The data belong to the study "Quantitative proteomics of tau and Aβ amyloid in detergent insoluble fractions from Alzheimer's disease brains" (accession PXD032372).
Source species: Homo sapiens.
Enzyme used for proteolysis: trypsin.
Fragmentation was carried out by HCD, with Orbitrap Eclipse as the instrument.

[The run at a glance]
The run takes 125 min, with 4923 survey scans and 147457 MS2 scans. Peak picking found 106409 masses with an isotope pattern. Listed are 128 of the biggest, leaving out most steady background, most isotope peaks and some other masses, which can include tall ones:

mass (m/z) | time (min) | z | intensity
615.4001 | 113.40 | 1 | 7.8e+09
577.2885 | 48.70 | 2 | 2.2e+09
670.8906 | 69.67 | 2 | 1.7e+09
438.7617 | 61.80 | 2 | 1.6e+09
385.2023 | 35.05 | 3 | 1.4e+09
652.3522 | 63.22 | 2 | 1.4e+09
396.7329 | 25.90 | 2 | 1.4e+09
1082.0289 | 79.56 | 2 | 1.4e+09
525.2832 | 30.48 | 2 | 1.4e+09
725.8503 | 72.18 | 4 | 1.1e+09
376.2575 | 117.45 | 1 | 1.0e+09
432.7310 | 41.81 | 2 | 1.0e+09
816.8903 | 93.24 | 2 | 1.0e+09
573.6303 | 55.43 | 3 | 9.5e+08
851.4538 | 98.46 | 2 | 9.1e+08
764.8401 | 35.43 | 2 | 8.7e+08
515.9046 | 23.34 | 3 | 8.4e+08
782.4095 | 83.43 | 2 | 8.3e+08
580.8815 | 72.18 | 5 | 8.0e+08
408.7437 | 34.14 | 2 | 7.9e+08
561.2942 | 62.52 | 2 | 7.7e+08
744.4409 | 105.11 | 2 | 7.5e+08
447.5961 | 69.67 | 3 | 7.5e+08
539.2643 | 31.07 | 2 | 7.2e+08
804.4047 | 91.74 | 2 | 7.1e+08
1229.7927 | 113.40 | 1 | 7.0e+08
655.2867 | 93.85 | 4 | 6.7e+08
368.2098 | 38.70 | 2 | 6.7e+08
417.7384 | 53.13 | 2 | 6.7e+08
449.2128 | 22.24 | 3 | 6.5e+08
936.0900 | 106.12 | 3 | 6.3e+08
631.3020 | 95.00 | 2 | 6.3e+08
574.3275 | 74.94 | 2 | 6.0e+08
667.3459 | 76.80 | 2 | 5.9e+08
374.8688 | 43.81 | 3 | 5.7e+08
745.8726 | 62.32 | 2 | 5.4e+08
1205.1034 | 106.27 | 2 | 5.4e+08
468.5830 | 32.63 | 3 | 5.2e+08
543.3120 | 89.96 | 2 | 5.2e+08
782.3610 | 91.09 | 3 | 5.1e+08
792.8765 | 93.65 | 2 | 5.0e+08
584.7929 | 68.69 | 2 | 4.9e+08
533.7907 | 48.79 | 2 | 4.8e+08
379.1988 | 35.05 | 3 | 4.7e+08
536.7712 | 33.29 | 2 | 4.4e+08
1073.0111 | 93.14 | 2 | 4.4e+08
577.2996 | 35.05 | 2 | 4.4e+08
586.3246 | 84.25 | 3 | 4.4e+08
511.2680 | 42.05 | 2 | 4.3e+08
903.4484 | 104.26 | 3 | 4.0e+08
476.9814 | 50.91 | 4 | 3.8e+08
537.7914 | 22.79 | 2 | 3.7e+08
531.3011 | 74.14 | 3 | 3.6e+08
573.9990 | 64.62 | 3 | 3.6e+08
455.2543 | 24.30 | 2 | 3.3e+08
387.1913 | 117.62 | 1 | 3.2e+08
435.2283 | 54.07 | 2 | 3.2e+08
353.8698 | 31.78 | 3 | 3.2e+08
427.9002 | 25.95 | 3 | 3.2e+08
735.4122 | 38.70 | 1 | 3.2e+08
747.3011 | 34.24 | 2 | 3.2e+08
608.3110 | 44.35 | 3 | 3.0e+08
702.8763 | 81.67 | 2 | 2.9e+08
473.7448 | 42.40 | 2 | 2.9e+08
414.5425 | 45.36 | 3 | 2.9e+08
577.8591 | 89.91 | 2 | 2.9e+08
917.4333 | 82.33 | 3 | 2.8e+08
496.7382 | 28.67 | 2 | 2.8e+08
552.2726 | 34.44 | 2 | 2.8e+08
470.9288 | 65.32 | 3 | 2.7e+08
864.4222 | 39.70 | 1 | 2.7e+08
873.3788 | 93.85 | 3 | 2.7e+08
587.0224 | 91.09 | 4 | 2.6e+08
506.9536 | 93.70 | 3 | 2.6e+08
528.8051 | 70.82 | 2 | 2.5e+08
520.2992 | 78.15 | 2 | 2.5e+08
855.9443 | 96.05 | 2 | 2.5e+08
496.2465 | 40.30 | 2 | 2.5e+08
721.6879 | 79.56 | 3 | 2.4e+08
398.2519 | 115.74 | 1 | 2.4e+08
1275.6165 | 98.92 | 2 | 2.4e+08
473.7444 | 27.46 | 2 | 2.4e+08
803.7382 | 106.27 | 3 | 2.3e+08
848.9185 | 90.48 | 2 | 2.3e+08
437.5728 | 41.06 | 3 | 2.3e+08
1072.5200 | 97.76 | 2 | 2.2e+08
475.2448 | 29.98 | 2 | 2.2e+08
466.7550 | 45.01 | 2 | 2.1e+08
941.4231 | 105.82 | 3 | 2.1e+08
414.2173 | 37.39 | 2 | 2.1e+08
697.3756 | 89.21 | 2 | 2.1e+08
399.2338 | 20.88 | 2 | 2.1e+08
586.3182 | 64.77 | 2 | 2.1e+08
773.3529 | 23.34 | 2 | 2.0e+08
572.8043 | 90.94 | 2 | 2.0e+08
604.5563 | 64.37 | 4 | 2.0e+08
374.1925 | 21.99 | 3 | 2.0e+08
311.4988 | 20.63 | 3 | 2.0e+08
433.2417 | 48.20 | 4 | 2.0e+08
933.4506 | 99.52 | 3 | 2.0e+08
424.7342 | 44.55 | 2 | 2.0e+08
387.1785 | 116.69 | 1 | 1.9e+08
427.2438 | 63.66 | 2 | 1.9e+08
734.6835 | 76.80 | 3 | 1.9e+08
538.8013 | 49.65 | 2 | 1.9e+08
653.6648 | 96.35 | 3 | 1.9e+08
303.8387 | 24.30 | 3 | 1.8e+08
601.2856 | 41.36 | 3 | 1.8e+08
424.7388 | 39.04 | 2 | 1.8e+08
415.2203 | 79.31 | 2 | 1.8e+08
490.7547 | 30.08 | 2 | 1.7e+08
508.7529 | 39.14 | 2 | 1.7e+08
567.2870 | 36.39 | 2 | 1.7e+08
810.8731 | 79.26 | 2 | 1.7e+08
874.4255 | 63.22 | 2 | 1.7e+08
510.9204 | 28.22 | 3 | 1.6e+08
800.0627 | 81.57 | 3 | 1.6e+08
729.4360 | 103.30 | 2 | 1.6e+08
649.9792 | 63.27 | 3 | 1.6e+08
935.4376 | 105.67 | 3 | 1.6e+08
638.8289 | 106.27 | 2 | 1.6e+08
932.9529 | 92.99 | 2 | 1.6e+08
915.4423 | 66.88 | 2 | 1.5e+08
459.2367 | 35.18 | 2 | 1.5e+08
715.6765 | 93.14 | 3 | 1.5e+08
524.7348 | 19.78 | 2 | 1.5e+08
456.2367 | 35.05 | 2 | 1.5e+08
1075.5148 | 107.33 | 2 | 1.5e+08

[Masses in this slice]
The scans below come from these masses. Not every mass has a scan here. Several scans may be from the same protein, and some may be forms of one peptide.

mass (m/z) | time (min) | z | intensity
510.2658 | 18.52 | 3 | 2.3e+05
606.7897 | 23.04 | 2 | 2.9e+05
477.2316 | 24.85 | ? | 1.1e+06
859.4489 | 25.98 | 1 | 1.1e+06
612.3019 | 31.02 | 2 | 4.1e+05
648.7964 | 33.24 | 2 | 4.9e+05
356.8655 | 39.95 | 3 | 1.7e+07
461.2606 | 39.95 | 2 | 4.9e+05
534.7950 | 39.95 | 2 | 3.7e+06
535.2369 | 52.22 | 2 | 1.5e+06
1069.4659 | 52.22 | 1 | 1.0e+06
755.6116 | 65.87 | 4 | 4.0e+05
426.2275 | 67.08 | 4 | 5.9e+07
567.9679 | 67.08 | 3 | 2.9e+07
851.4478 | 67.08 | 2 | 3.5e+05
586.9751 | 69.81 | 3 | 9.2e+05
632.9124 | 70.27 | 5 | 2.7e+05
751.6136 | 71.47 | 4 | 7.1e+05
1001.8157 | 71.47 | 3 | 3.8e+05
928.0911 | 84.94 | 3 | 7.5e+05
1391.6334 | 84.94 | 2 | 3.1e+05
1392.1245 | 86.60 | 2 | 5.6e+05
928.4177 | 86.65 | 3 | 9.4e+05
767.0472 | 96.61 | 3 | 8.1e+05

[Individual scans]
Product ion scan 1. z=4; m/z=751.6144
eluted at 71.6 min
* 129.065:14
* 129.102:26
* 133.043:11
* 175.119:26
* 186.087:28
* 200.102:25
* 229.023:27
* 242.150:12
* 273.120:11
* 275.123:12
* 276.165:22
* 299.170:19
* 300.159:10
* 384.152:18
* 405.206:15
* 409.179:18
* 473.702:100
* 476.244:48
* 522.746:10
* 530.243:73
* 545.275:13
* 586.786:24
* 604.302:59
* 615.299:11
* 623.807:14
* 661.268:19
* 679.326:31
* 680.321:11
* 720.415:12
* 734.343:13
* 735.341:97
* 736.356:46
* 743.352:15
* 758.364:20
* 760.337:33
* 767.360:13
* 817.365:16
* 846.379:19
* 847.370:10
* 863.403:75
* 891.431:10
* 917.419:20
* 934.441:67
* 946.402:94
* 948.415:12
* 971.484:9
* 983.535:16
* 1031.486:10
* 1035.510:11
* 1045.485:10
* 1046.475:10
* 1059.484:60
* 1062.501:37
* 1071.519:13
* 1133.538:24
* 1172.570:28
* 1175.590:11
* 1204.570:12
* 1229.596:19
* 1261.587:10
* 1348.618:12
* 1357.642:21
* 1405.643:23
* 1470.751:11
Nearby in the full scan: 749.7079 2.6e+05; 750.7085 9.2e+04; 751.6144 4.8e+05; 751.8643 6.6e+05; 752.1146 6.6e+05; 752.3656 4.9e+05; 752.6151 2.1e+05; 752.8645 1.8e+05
Peak labels: 129.07 int. GA | 175.12 y1 | 186.09 int. GQ | 200.10 int. AQ | 242.15 int. QI | 273.12 b7 3+ | 275.12 b2 | 276.17 y2 | 299.17 int. LGQ | 405.21 y3 | 409.18 b7 2+ | 473.70 b8 2+ | 476.24 y4 | 522.75 y9-H2O 2+ | 530.24 b9 2+ | 586.79 b10 2+ | 604.30 y5 | 615.30 b11 2+ | 661.27 b5 | 679.33 b12 2+ | 735.34 y6 | 758.36 y15-H2O 2+ | 760.34 b6 | 767.36 y15 2+ | 817.37 b7 | 846.38 y7-NH3 | 863.40 y7 | 891.43 b17-H2O 2+ | 917.42 y8-NH3 | 934.44 y8 | 946.40 b8 | 971.48 b19 2+ | 1031.49 a9 | 1035.51 b20 2+ | 1045.49 y9-NH3 | 1059.48 b9 | 1062.50 y9 | 1133.54 y10 | 1172.57 b10 | 1204.57 y11 | 1229.60 b11 | 1261.59 y12 | 1348.62 y13 | 1357.64 b12 | 1405.64 y14 | 1470.75 b13
Best hit: HHQEEVGELLGQIQGSGAAQAQMQAETR
Posterior probability: 99%
Runners-up: none in contention

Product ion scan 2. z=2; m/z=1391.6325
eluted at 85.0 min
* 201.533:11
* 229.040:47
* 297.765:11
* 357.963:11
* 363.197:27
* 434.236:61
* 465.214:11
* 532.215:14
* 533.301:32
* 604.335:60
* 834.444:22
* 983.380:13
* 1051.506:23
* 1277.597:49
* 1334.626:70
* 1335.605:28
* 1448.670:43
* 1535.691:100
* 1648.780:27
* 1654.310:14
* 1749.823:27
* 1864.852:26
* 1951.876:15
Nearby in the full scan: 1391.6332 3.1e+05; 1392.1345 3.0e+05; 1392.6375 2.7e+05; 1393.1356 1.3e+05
Peak labels: 363.20 y3 | 434.24 y4 | 533.30 y5 | 604.34 y6 | 834.44 y8 | 1051.51 y10 | 1277.60 y12 | 1334.63 b15 | 1448.67 b16 | 1535.69 y15 | 1648.78 y16 | 1749.82 y17 | 1864.85 y18
Best hit: GAGAASSTDSLDTLSNGPEGC(+57.02)MVAVATSR
Posterior probability: 90%
Runners-up: none in contention

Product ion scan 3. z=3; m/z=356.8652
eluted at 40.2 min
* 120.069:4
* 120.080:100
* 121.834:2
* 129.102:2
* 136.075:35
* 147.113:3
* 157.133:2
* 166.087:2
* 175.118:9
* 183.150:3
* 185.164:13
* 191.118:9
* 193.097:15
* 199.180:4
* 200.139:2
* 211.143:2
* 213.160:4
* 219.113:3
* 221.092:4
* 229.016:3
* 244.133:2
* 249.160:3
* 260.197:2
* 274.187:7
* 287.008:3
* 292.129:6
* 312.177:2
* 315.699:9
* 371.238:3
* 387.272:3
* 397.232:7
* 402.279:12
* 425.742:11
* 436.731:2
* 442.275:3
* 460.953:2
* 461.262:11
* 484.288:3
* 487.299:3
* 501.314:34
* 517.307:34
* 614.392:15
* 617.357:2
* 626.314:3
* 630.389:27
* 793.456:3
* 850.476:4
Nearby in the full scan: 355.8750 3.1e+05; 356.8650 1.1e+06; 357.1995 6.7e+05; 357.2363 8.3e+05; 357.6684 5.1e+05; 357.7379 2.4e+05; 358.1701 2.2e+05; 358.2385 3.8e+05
Peak labels: 120.08 immonium F | 136.08 immonium Y | 175.12 y1 | 191.12 a2 | 193.10 int. GY-CO | 219.11 b2 | 221.09 int. GY | 274.19 y2 | 292.13 int. AGY | 315.70 y5 2+ | 397.23 y6 2+ | 402.28 y3 | 425.74 y7 2+ | 461.26 y8 2+ | 517.31 y4 | 630.39 y5 | 793.46 y6 | 850.48 y7
Best hit: FAGYIDKVR
Posterior probability: 99%
Runners-up: none in contention

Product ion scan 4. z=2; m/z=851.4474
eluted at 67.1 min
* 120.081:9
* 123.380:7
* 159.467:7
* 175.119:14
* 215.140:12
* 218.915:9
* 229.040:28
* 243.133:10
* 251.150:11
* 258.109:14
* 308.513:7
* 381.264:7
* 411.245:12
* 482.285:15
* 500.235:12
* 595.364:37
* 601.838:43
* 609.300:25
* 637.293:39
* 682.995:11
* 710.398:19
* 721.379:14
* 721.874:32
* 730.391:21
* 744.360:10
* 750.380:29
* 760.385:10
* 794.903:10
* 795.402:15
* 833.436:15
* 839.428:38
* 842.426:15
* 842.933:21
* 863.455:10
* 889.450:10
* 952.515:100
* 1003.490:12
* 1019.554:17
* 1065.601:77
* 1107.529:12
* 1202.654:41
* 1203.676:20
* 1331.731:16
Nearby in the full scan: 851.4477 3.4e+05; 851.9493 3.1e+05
Peak labels: 175.12 y1 | 215.14 a2 | 243.13 b2 | 251.15 int. HL | 258.11 int. EQ | 411.25 y3 | 482.29 y4 | 500.24 b4 | 595.36 y5 | 601.84 y10 2+ | 609.30 a5 | 637.29 b5 | 710.40 y6 | 721.38 y12-H2O 2+ | 721.87 y12-NH3 2+ | 730.39 y12 2+ | 750.38 b6 | 794.90 y13 2+ | 795.40 y13 2+ isotope | 839.43 y7 | 842.93 precursor-NH3 2+ | 863.46 b7 | 952.52 y8 | 1065.60 y9 | 1107.53 b9 | 1202.65 y10 | 1331.73 y11
Best hit: LEQEHLLEDIAHVR
Posterior probability: 99%
Runners-up: none in contention

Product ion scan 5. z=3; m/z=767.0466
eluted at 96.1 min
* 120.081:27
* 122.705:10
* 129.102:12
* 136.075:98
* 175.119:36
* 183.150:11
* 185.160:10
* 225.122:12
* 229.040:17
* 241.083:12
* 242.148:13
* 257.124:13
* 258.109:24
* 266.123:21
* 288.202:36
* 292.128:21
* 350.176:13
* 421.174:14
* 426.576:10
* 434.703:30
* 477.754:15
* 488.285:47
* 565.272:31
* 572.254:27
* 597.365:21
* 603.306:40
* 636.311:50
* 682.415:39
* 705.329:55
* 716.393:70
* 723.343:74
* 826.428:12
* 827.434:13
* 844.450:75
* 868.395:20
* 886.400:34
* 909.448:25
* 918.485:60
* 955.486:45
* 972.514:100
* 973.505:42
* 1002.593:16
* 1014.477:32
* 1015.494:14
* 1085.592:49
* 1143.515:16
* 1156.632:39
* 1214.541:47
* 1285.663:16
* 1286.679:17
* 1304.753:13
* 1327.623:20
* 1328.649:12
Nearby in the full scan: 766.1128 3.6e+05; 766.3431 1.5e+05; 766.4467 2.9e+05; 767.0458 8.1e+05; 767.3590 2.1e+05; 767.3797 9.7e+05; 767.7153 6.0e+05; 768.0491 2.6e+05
Peak labels: 136.08 immonium Y | 175.12 y1 | 242.15 int. IQ | 257.12 int. QQ | 258.11 int. QE | 266.12 b2 | 288.20 y2 | 292.13 int. YQ | 421.17 int. YQE | 434.70 b8-H2O 2+ | 477.75 y8-H2O 2+ | 488.29 y4 | 565.27 b5 | 572.25 b10 2+ | 603.31 y5 | 636.31 b6 | 705.33 b7-H2O | 716.39 y6 | 723.34 b7 | 826.43 y7-H2O | 827.43 y7-NH3 | 844.45 y7 | 868.40 b8-H2O | 886.40 b8 | 955.49 y8-NH3 | 972.51 y8 | 1014.48 b9 | 1085.59 y9 | 1143.52 b10 | 1156.63 y10 | 1214.54 b11 | 1285.66 y11 | 1327.62 b12
Best hit: HQADIASYQEAIQQLDAELR
Posterior probability: 99%
Runners-up: none in contention

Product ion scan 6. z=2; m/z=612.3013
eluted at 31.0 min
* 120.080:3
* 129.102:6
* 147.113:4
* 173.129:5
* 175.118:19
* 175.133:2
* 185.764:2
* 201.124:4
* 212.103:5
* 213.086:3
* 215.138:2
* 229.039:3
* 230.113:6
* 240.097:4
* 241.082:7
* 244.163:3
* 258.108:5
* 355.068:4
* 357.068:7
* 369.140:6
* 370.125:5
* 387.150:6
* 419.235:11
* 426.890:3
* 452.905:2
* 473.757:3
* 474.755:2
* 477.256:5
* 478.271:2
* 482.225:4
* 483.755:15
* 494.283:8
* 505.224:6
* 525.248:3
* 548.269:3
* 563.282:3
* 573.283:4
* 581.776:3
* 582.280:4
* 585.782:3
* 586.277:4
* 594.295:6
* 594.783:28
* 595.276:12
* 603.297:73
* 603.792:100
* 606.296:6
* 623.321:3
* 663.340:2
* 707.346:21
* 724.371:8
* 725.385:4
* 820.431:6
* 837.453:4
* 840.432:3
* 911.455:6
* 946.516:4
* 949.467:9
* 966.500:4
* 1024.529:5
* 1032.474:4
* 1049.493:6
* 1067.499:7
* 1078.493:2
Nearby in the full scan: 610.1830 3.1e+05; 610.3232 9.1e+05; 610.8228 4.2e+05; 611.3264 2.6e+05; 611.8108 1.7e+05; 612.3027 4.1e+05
Peak labels: 175.12 y1 | 215.14 int. IT | 230.11 a2 | 240.10 b2-H2O | 241.08 b2-NH3 | 258.11 b2 | 369.14 b3-H2O | 370.13 b3-NH3 | 387.15 b3 | 419.24 y6 2+ | 474.76 y7-H2O 2+ | 477.26 y3-NH3 | 482.23 b4-H2O | 483.76 y7 2+ | 494.28 y3 | 525.25 b8 2+ | 548.27 y8 2+ | 603.30 precursor-H2O 2+ | 603.79 precursor-NH3 2+ | 606.30 y4-NH3 | 623.32 y4 | 707.35 y5-NH3 | 724.37 y5 | 820.43 y6-NH3 | 837.45 y6 | 949.47 y7-NH3 | 966.50 y7 | 1032.47 b8-NH3 | 1049.49 b8
Best hit: QEEITEYRR
Posterior probability: 99%
Runners-up: none in contention

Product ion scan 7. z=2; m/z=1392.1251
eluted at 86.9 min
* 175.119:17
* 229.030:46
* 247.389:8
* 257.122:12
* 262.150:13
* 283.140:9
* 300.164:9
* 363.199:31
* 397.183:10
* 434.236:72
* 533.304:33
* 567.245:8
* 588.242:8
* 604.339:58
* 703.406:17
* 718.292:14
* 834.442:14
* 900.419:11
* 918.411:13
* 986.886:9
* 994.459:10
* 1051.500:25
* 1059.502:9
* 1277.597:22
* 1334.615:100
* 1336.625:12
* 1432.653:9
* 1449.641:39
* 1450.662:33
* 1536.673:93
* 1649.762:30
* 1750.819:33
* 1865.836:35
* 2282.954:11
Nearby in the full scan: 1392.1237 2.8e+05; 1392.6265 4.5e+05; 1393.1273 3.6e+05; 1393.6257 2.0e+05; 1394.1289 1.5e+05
Compared with scan 2, this peptide measures about 0.99 Da heavier. The peaks in common include scan 2's b15, y3, y4, y5, y6, y8, y10 and y12. Moved by the same mass: scan 2's b16 to 1449.64, y15 to 1536.67, y16 to 1649.76, y17 to 1750.82, y18 to 1865.84.
Peak labels: 175.12 y1 | 257.12 b4 | 262.15 y2 | 363.20 y3 | 397.18 b6-H2O | 434.24 y4 | 533.30 y5 | 604.34 y6 | 703.41 y7 | 718.29 b9 | 834.44 y8 | 900.42 b11-H2O | 918.41 b11 | 1051.50 y10 | 1277.60 y12 | 1334.62 b15 | 1449.64 b16 | 1536.67 y15 | 1649.76 y16 | 1750.82 y17 | 1865.84 y18
Best hit: GAGAASSTDSLDTLSN(+0.98)GPEGC(+57.02)MVAVATSR
Posterior probability: 99%
Runners-up: none in contention

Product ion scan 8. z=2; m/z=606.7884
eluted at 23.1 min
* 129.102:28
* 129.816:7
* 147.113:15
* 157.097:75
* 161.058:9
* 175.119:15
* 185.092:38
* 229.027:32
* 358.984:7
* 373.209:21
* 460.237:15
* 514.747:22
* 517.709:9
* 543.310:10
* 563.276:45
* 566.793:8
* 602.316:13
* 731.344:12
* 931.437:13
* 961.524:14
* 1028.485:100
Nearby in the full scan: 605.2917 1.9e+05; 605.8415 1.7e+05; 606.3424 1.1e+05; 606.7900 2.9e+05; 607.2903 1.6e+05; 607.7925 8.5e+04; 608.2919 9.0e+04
Peak labels: 129.10 y1-H2O | 147.11 y1 | 157.10 a2 | 185.09 b2 | 373.21 y3 | 460.24 y4 | 514.75 y10 2+ | 563.28 y11 2+ | 602.32 y6 | 931.44 y9 | 1028.49 y10
Best hit: SPPAEEAASPEK
Posterior probability: 99%
Runners-up: none in contention

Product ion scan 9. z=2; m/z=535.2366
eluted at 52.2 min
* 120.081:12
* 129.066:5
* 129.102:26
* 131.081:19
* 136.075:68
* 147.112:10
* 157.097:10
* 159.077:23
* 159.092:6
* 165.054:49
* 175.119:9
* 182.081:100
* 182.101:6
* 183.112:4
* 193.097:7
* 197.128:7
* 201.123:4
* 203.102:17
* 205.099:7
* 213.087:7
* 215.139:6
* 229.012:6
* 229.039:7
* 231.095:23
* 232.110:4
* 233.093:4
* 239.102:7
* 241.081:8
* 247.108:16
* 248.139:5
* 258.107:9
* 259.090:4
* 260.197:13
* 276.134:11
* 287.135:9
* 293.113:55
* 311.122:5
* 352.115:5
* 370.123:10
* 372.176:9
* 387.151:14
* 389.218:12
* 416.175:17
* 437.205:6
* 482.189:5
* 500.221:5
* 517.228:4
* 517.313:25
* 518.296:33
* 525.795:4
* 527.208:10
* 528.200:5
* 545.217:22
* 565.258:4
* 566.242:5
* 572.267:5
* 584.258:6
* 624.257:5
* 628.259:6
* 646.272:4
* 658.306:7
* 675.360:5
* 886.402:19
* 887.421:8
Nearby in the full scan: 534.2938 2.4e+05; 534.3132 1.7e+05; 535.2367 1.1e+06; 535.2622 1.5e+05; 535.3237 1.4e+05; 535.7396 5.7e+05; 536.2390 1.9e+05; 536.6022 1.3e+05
Peak labels: 131.08 a2 | 136.08 immonium Y | 159.08 b2 | 182.08 y1 | 287.14 b3 | 293.11 y2-H2O | 311.12 y2 | 372.18 int. EEI | 387.15 int. QEE | 416.18 b4 | 517.23 a5 | 527.21 b5-H2O | 528.20 b5-NH3 | 545.22 b5 | 658.31 b6
Best hit: SAQEEITEY
Posterior probability: 99%
Runners-up: none in contention

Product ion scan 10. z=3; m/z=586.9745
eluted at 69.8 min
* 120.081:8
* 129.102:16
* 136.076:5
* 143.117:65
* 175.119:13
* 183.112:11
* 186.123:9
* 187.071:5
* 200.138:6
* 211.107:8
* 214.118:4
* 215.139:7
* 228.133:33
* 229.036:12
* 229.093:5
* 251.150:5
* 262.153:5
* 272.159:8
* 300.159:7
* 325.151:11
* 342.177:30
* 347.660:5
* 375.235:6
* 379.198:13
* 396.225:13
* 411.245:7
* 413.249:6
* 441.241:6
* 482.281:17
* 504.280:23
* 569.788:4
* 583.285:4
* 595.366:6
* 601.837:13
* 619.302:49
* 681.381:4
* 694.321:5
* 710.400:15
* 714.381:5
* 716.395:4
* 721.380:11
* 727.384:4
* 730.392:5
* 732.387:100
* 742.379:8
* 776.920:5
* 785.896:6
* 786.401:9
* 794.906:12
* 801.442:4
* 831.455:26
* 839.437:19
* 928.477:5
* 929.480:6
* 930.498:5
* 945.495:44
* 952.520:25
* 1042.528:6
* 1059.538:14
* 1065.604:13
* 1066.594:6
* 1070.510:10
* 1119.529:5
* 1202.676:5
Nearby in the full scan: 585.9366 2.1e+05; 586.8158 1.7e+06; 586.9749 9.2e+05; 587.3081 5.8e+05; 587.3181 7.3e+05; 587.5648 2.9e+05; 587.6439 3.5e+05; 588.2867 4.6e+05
Against scan 4, this peptide measures about 57.02 Da heavier. Recurring here: that scan's y6, y7, y8, y9, y10, y10 2+, y12 2+ and y13 2+. Moved by the same mass: that scan's b2 to 300.16, b5 to 694.32.
Peak labels: 143.12 a1 | 175.12 y1 | 272.16 a2 | 300.16 b2 | 347.66 b5 2+ | 411.25 y3 | 482.28 y4 | 595.37 y5 | 601.84 y10 2+ | 694.32 b5 | 710.40 y6 | 721.38 y12-H2O 2+ | 730.39 y12 2+ | 785.90 y13-H2O 2+ | 786.40 y13-NH3 2+ | 794.91 y13 2+ | 839.44 y7 | 952.52 y8 | 1065.60 y9 | 1202.68 y10
Best hit: (+57.02)-LEQEHLLEDIAHVR
Posterior probability: 85%
Runners-up: none in contention

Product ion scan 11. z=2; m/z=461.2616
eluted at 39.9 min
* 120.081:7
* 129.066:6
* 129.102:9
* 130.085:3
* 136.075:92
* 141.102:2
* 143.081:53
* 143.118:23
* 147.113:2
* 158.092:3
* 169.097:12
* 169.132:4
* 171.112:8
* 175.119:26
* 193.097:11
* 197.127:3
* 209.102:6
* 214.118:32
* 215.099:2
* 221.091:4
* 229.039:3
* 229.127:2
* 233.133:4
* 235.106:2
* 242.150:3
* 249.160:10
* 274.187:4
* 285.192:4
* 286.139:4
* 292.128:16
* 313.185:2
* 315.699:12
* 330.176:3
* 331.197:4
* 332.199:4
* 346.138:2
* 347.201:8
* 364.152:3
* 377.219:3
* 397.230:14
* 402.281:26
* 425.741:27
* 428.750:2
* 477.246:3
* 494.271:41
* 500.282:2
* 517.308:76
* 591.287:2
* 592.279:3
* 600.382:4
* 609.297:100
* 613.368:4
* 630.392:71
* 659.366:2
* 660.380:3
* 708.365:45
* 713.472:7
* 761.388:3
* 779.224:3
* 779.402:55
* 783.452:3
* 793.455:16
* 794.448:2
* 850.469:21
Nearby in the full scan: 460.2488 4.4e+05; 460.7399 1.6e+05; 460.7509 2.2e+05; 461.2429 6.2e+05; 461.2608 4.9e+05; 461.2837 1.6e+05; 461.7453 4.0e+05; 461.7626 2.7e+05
Against scan 3, the neutral mass is about 147.07 Da lighter. The two peak together, so the shorter may have broken off the longer in the ion source. Recurring here: that scan's y3, y4, y5, y5 2+, y6, y6 2+, y7 and y7 2+.
Peak labels: 129.07 b2 | 136.08 immonium Y | 158.09 y1-NH3 | 175.12 y1 | 193.10 int. GY-CO | 221.09 int. GY | 274.19 y2 | 292.13 b3 | 315.70 y5 2+ | 397.23 y6 2+ | 402.28 y3 | 425.74 y7 2+ | 500.28 y4-NH3 | 517.31 y4 | 613.37 y5-NH3 | 630.39 y5 | 793.46 y6 | 850.47 y7
Best hit: AGYIDKVR
Posterior probability: 99%
Runners-up: none in contention

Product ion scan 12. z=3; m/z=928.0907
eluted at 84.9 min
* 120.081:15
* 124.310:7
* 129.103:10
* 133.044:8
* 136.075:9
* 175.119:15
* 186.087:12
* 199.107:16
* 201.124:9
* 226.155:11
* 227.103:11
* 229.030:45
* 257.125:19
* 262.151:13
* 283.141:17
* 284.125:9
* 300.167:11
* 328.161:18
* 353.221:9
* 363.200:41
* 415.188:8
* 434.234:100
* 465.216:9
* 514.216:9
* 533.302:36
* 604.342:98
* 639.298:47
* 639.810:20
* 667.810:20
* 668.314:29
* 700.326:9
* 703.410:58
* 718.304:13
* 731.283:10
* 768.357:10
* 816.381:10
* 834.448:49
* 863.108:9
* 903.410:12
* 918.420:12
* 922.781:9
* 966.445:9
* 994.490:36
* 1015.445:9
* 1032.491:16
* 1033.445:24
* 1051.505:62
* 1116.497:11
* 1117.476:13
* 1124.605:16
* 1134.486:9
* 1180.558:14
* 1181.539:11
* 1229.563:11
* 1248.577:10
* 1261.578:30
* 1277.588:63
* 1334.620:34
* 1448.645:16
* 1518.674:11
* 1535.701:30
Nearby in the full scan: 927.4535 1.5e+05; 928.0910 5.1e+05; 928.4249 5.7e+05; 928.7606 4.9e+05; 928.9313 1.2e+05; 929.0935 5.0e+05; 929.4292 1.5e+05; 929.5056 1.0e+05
Same neutral mass as scan 2, at another charge and at about the same time. Shared peaks include scan 2's y3, y4, y5, y6, y8, y10, y12 and y15.
Peak labels: 133.04 immonium C(cam) | 175.12 y1 | 186.09 b3 | 199.11 int. PE-CO | 201.12 int. SL | 227.10 int. PE | 257.13 b4 | 262.15 y2 | 284.13 int. GPE | 300.17 a5 | 328.16 b5 | 363.20 y3 | 415.19 b6 | 434.23 y4 | 533.30 y5 | 604.34 y6 | 639.30 y12 2+ | 667.81 y13 2+ | 668.31 y13 2+ isotope | 703.41 y7 | 718.30 b9 | 768.36 y15 2+ | 816.38 y16-NH3 2+ | 834.45 y8 | 918.42 b11 | 994.49 y9 | 1015.45 b12-H2O | 1033.45 b12 | 1051.51 y10 | 1116.50 b13-H2O | 1134.49 b13 | 1180.56 y11 | 1229.56 b14-H2O | 1277.59 y12 | 1334.62 b15 | 1448.65 b16 | 1518.67 y15-NH3 | 1535.70 y15
Best hit: GAGAASSTDSLDTLSNGPEGC(+57.02)MVAVATSR
Posterior probability: 99%
Runners-up: none in contention

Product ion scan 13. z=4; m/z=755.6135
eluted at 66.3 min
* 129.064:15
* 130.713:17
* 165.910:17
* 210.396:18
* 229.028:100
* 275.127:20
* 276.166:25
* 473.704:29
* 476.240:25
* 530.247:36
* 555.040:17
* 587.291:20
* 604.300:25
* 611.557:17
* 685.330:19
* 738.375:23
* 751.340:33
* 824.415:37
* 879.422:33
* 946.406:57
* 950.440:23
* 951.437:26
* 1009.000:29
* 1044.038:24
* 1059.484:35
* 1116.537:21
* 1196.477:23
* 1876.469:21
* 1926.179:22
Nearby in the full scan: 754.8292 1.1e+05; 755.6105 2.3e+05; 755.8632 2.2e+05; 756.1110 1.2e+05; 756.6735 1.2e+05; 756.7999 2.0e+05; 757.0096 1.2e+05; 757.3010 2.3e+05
Against scan 1, the neutral mass is about 16.00 Da heavier. Shared peaks include scan 1's b2, b8, b8 2+, b9, b9 2+, y2, y4 and y5. Moved by the same mass: scan 1's y6 to 751.34, y8 to 950.44.
Peak labels: 275.13 b2 | 276.17 y2 | 473.70 b8 2+ | 476.24 y4 | 530.25 b9 2+ | 604.30 y5 | 751.34 y6 | 946.41 b8 | 950.44 y8 | 951.44 y8 isotope | 1059.48 b9
Best hit: HHQEEVGELLGQIQGSGAAQAQM(+15.99)QAETR
Posterior probability: 90%
Runners-up: none in contention

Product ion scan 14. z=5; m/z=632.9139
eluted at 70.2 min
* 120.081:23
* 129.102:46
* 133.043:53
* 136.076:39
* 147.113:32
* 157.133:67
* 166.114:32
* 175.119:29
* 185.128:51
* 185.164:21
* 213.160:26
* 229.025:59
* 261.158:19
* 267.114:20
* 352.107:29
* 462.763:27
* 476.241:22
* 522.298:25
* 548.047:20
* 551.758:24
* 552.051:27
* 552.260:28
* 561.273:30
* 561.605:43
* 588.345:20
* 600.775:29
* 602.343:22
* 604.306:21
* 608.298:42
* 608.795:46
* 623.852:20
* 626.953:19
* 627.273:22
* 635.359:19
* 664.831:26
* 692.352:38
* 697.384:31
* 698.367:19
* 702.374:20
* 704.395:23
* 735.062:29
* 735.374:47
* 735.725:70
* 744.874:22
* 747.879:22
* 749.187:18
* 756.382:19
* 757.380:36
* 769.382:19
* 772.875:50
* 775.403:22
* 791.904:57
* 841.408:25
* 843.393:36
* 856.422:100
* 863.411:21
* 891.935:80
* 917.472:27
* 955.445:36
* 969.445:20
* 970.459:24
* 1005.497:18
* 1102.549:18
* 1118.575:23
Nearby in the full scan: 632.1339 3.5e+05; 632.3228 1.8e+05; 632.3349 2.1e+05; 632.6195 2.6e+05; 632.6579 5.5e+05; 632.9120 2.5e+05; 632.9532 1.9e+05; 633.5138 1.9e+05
Peak labels: 175.12 y1 | 476.24 y4 | 551.76 b9 2+ | 552.26 b9 2+ isotope | 604.31 y5 | 608.30 b10 2+ | 608.80 b10 2+ isotope | 664.83 b11 2+ | 757.38 b13 2+ | 863.41 y7 | 955.45 b8-H2O | 1005.50 b19-NH3 2+
Best hit: RHHQEEVGELLGQIQGSGAAQAQMQAETR selected as M+1
Posterior probability: 90%
Runners-up: none in contention

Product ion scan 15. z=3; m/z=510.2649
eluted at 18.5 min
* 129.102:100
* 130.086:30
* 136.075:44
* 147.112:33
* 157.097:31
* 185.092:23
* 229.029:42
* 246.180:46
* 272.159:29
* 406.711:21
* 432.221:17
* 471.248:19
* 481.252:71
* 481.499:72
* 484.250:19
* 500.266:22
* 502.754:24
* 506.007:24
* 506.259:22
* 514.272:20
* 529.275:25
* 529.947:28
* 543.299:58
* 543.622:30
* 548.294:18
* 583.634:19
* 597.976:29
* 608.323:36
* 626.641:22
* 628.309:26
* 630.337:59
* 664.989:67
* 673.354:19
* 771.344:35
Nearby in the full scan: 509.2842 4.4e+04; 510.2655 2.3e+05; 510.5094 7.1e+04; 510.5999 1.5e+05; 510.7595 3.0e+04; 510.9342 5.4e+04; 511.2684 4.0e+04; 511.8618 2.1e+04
Peak labels: 129.10 y1-H2O | 130.09 y1-NH3 | 147.11 y1 | 157.10 a2 | 185.09 b2 | 246.18 y2 | 272.16 y5 2+ | 471.25 y9-NH3 2+ | 481.25 y13 3+ | 543.30 y5 | 608.32 y11 2+ | 630.34 y6 | 771.34 b7
Best hit: SPEKEEAKSPAEVK
Posterior probability: 99%
Runners-up: none in contention

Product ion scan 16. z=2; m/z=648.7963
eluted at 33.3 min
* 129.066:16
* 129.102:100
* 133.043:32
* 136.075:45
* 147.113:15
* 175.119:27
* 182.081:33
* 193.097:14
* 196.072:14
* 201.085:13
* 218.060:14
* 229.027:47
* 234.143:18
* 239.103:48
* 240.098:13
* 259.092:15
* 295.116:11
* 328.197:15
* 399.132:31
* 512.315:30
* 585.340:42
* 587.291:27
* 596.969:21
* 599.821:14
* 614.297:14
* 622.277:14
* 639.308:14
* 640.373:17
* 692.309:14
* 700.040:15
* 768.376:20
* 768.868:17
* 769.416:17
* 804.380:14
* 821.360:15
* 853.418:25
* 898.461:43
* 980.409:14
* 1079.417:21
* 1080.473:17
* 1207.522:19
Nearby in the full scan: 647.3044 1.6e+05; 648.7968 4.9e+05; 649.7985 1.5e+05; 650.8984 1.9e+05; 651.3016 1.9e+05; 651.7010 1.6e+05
Peak labels: 133.04 immonium C(cam) | 136.08 immonium Y | 182.08 y1 | 239.10 y2 | 328.20 b3 | 399.13 y3 | 512.32 b5 | 640.37 b6 | 769.42 b7 | 898.46 b8
Best hit: KAQALQEEC(+57.02)GY
Posterior probability: 99%
Runners-up: none in contention

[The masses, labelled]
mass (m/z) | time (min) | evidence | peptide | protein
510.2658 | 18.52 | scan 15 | SPEKEEAKSPAEVK | NEFH
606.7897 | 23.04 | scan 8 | SPPAEEAASPEK | NEFH
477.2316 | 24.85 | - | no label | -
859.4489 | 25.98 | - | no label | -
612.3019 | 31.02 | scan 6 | QEEITEYRR | NEFH
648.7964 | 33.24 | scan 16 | KAQALQEEC(+57.02)GY | NEFH
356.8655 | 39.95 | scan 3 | FAGYIDKVR | NEFH
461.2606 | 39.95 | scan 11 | AGYIDKVR | NEFH
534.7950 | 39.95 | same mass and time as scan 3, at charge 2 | FAGYIDKVR | NEFH
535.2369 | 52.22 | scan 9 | SAQEEITEY | NEFH
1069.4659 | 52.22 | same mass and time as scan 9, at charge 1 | SAQEEITEY | NEFH
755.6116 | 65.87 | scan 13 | HHQEEVGELLGQIQGSGAAQAQM(+15.99)QAETR | NEFH
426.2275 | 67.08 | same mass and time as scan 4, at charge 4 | LEQEHLLEDIAHVR | NEFH
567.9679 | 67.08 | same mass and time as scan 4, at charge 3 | LEQEHLLEDIAHVR | NEFH
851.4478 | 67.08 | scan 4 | LEQEHLLEDIAHVR | NEFH
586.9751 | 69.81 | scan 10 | (+57.02)-LEQEHLLEDIAHVR | NEFH
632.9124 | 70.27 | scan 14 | RHHQEEVGELLGQIQGSGAAQAQMQAETR selected as M+1 | NEFH
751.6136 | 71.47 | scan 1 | HHQEEVGELLGQIQGSGAAQAQMQAETR | NEFH
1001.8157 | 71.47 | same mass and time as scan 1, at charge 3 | HHQEEVGELLGQIQGSGAAQAQMQAETR | NEFH
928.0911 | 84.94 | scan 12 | GAGAASSTDSLDTLSNGPEGC(+57.02)MVAVATSR | NEFH
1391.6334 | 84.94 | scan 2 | GAGAASSTDSLDTLSNGPEGC(+57.02)MVAVATSR | NEFH
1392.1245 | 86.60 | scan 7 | GAGAASSTDSLDTLSN(+0.98)GPEGC(+57.02)MVAVATSR | NEFH
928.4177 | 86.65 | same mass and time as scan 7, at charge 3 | GAGAASSTDSLDTLSN(+0.98)GPEGC(+57.02)MVAVATSR | NEFH
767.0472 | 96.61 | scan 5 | HQADIASYQEAIQQLDAELR | NEFH

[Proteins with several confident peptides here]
- Scans 1, 2, 3, 4, 5, 6, 7, 8, 9, 10, 11, 12, 13, 14, 15 and 16: 12 peptides of Neurofilament heavy polypeptide (NEFH, P12036). These scans cover residues 67-95, 108-116, 169-182, 219-229, 232-260, 313-323, 353-372, 503-514 and 532-545 of its 1020 residues.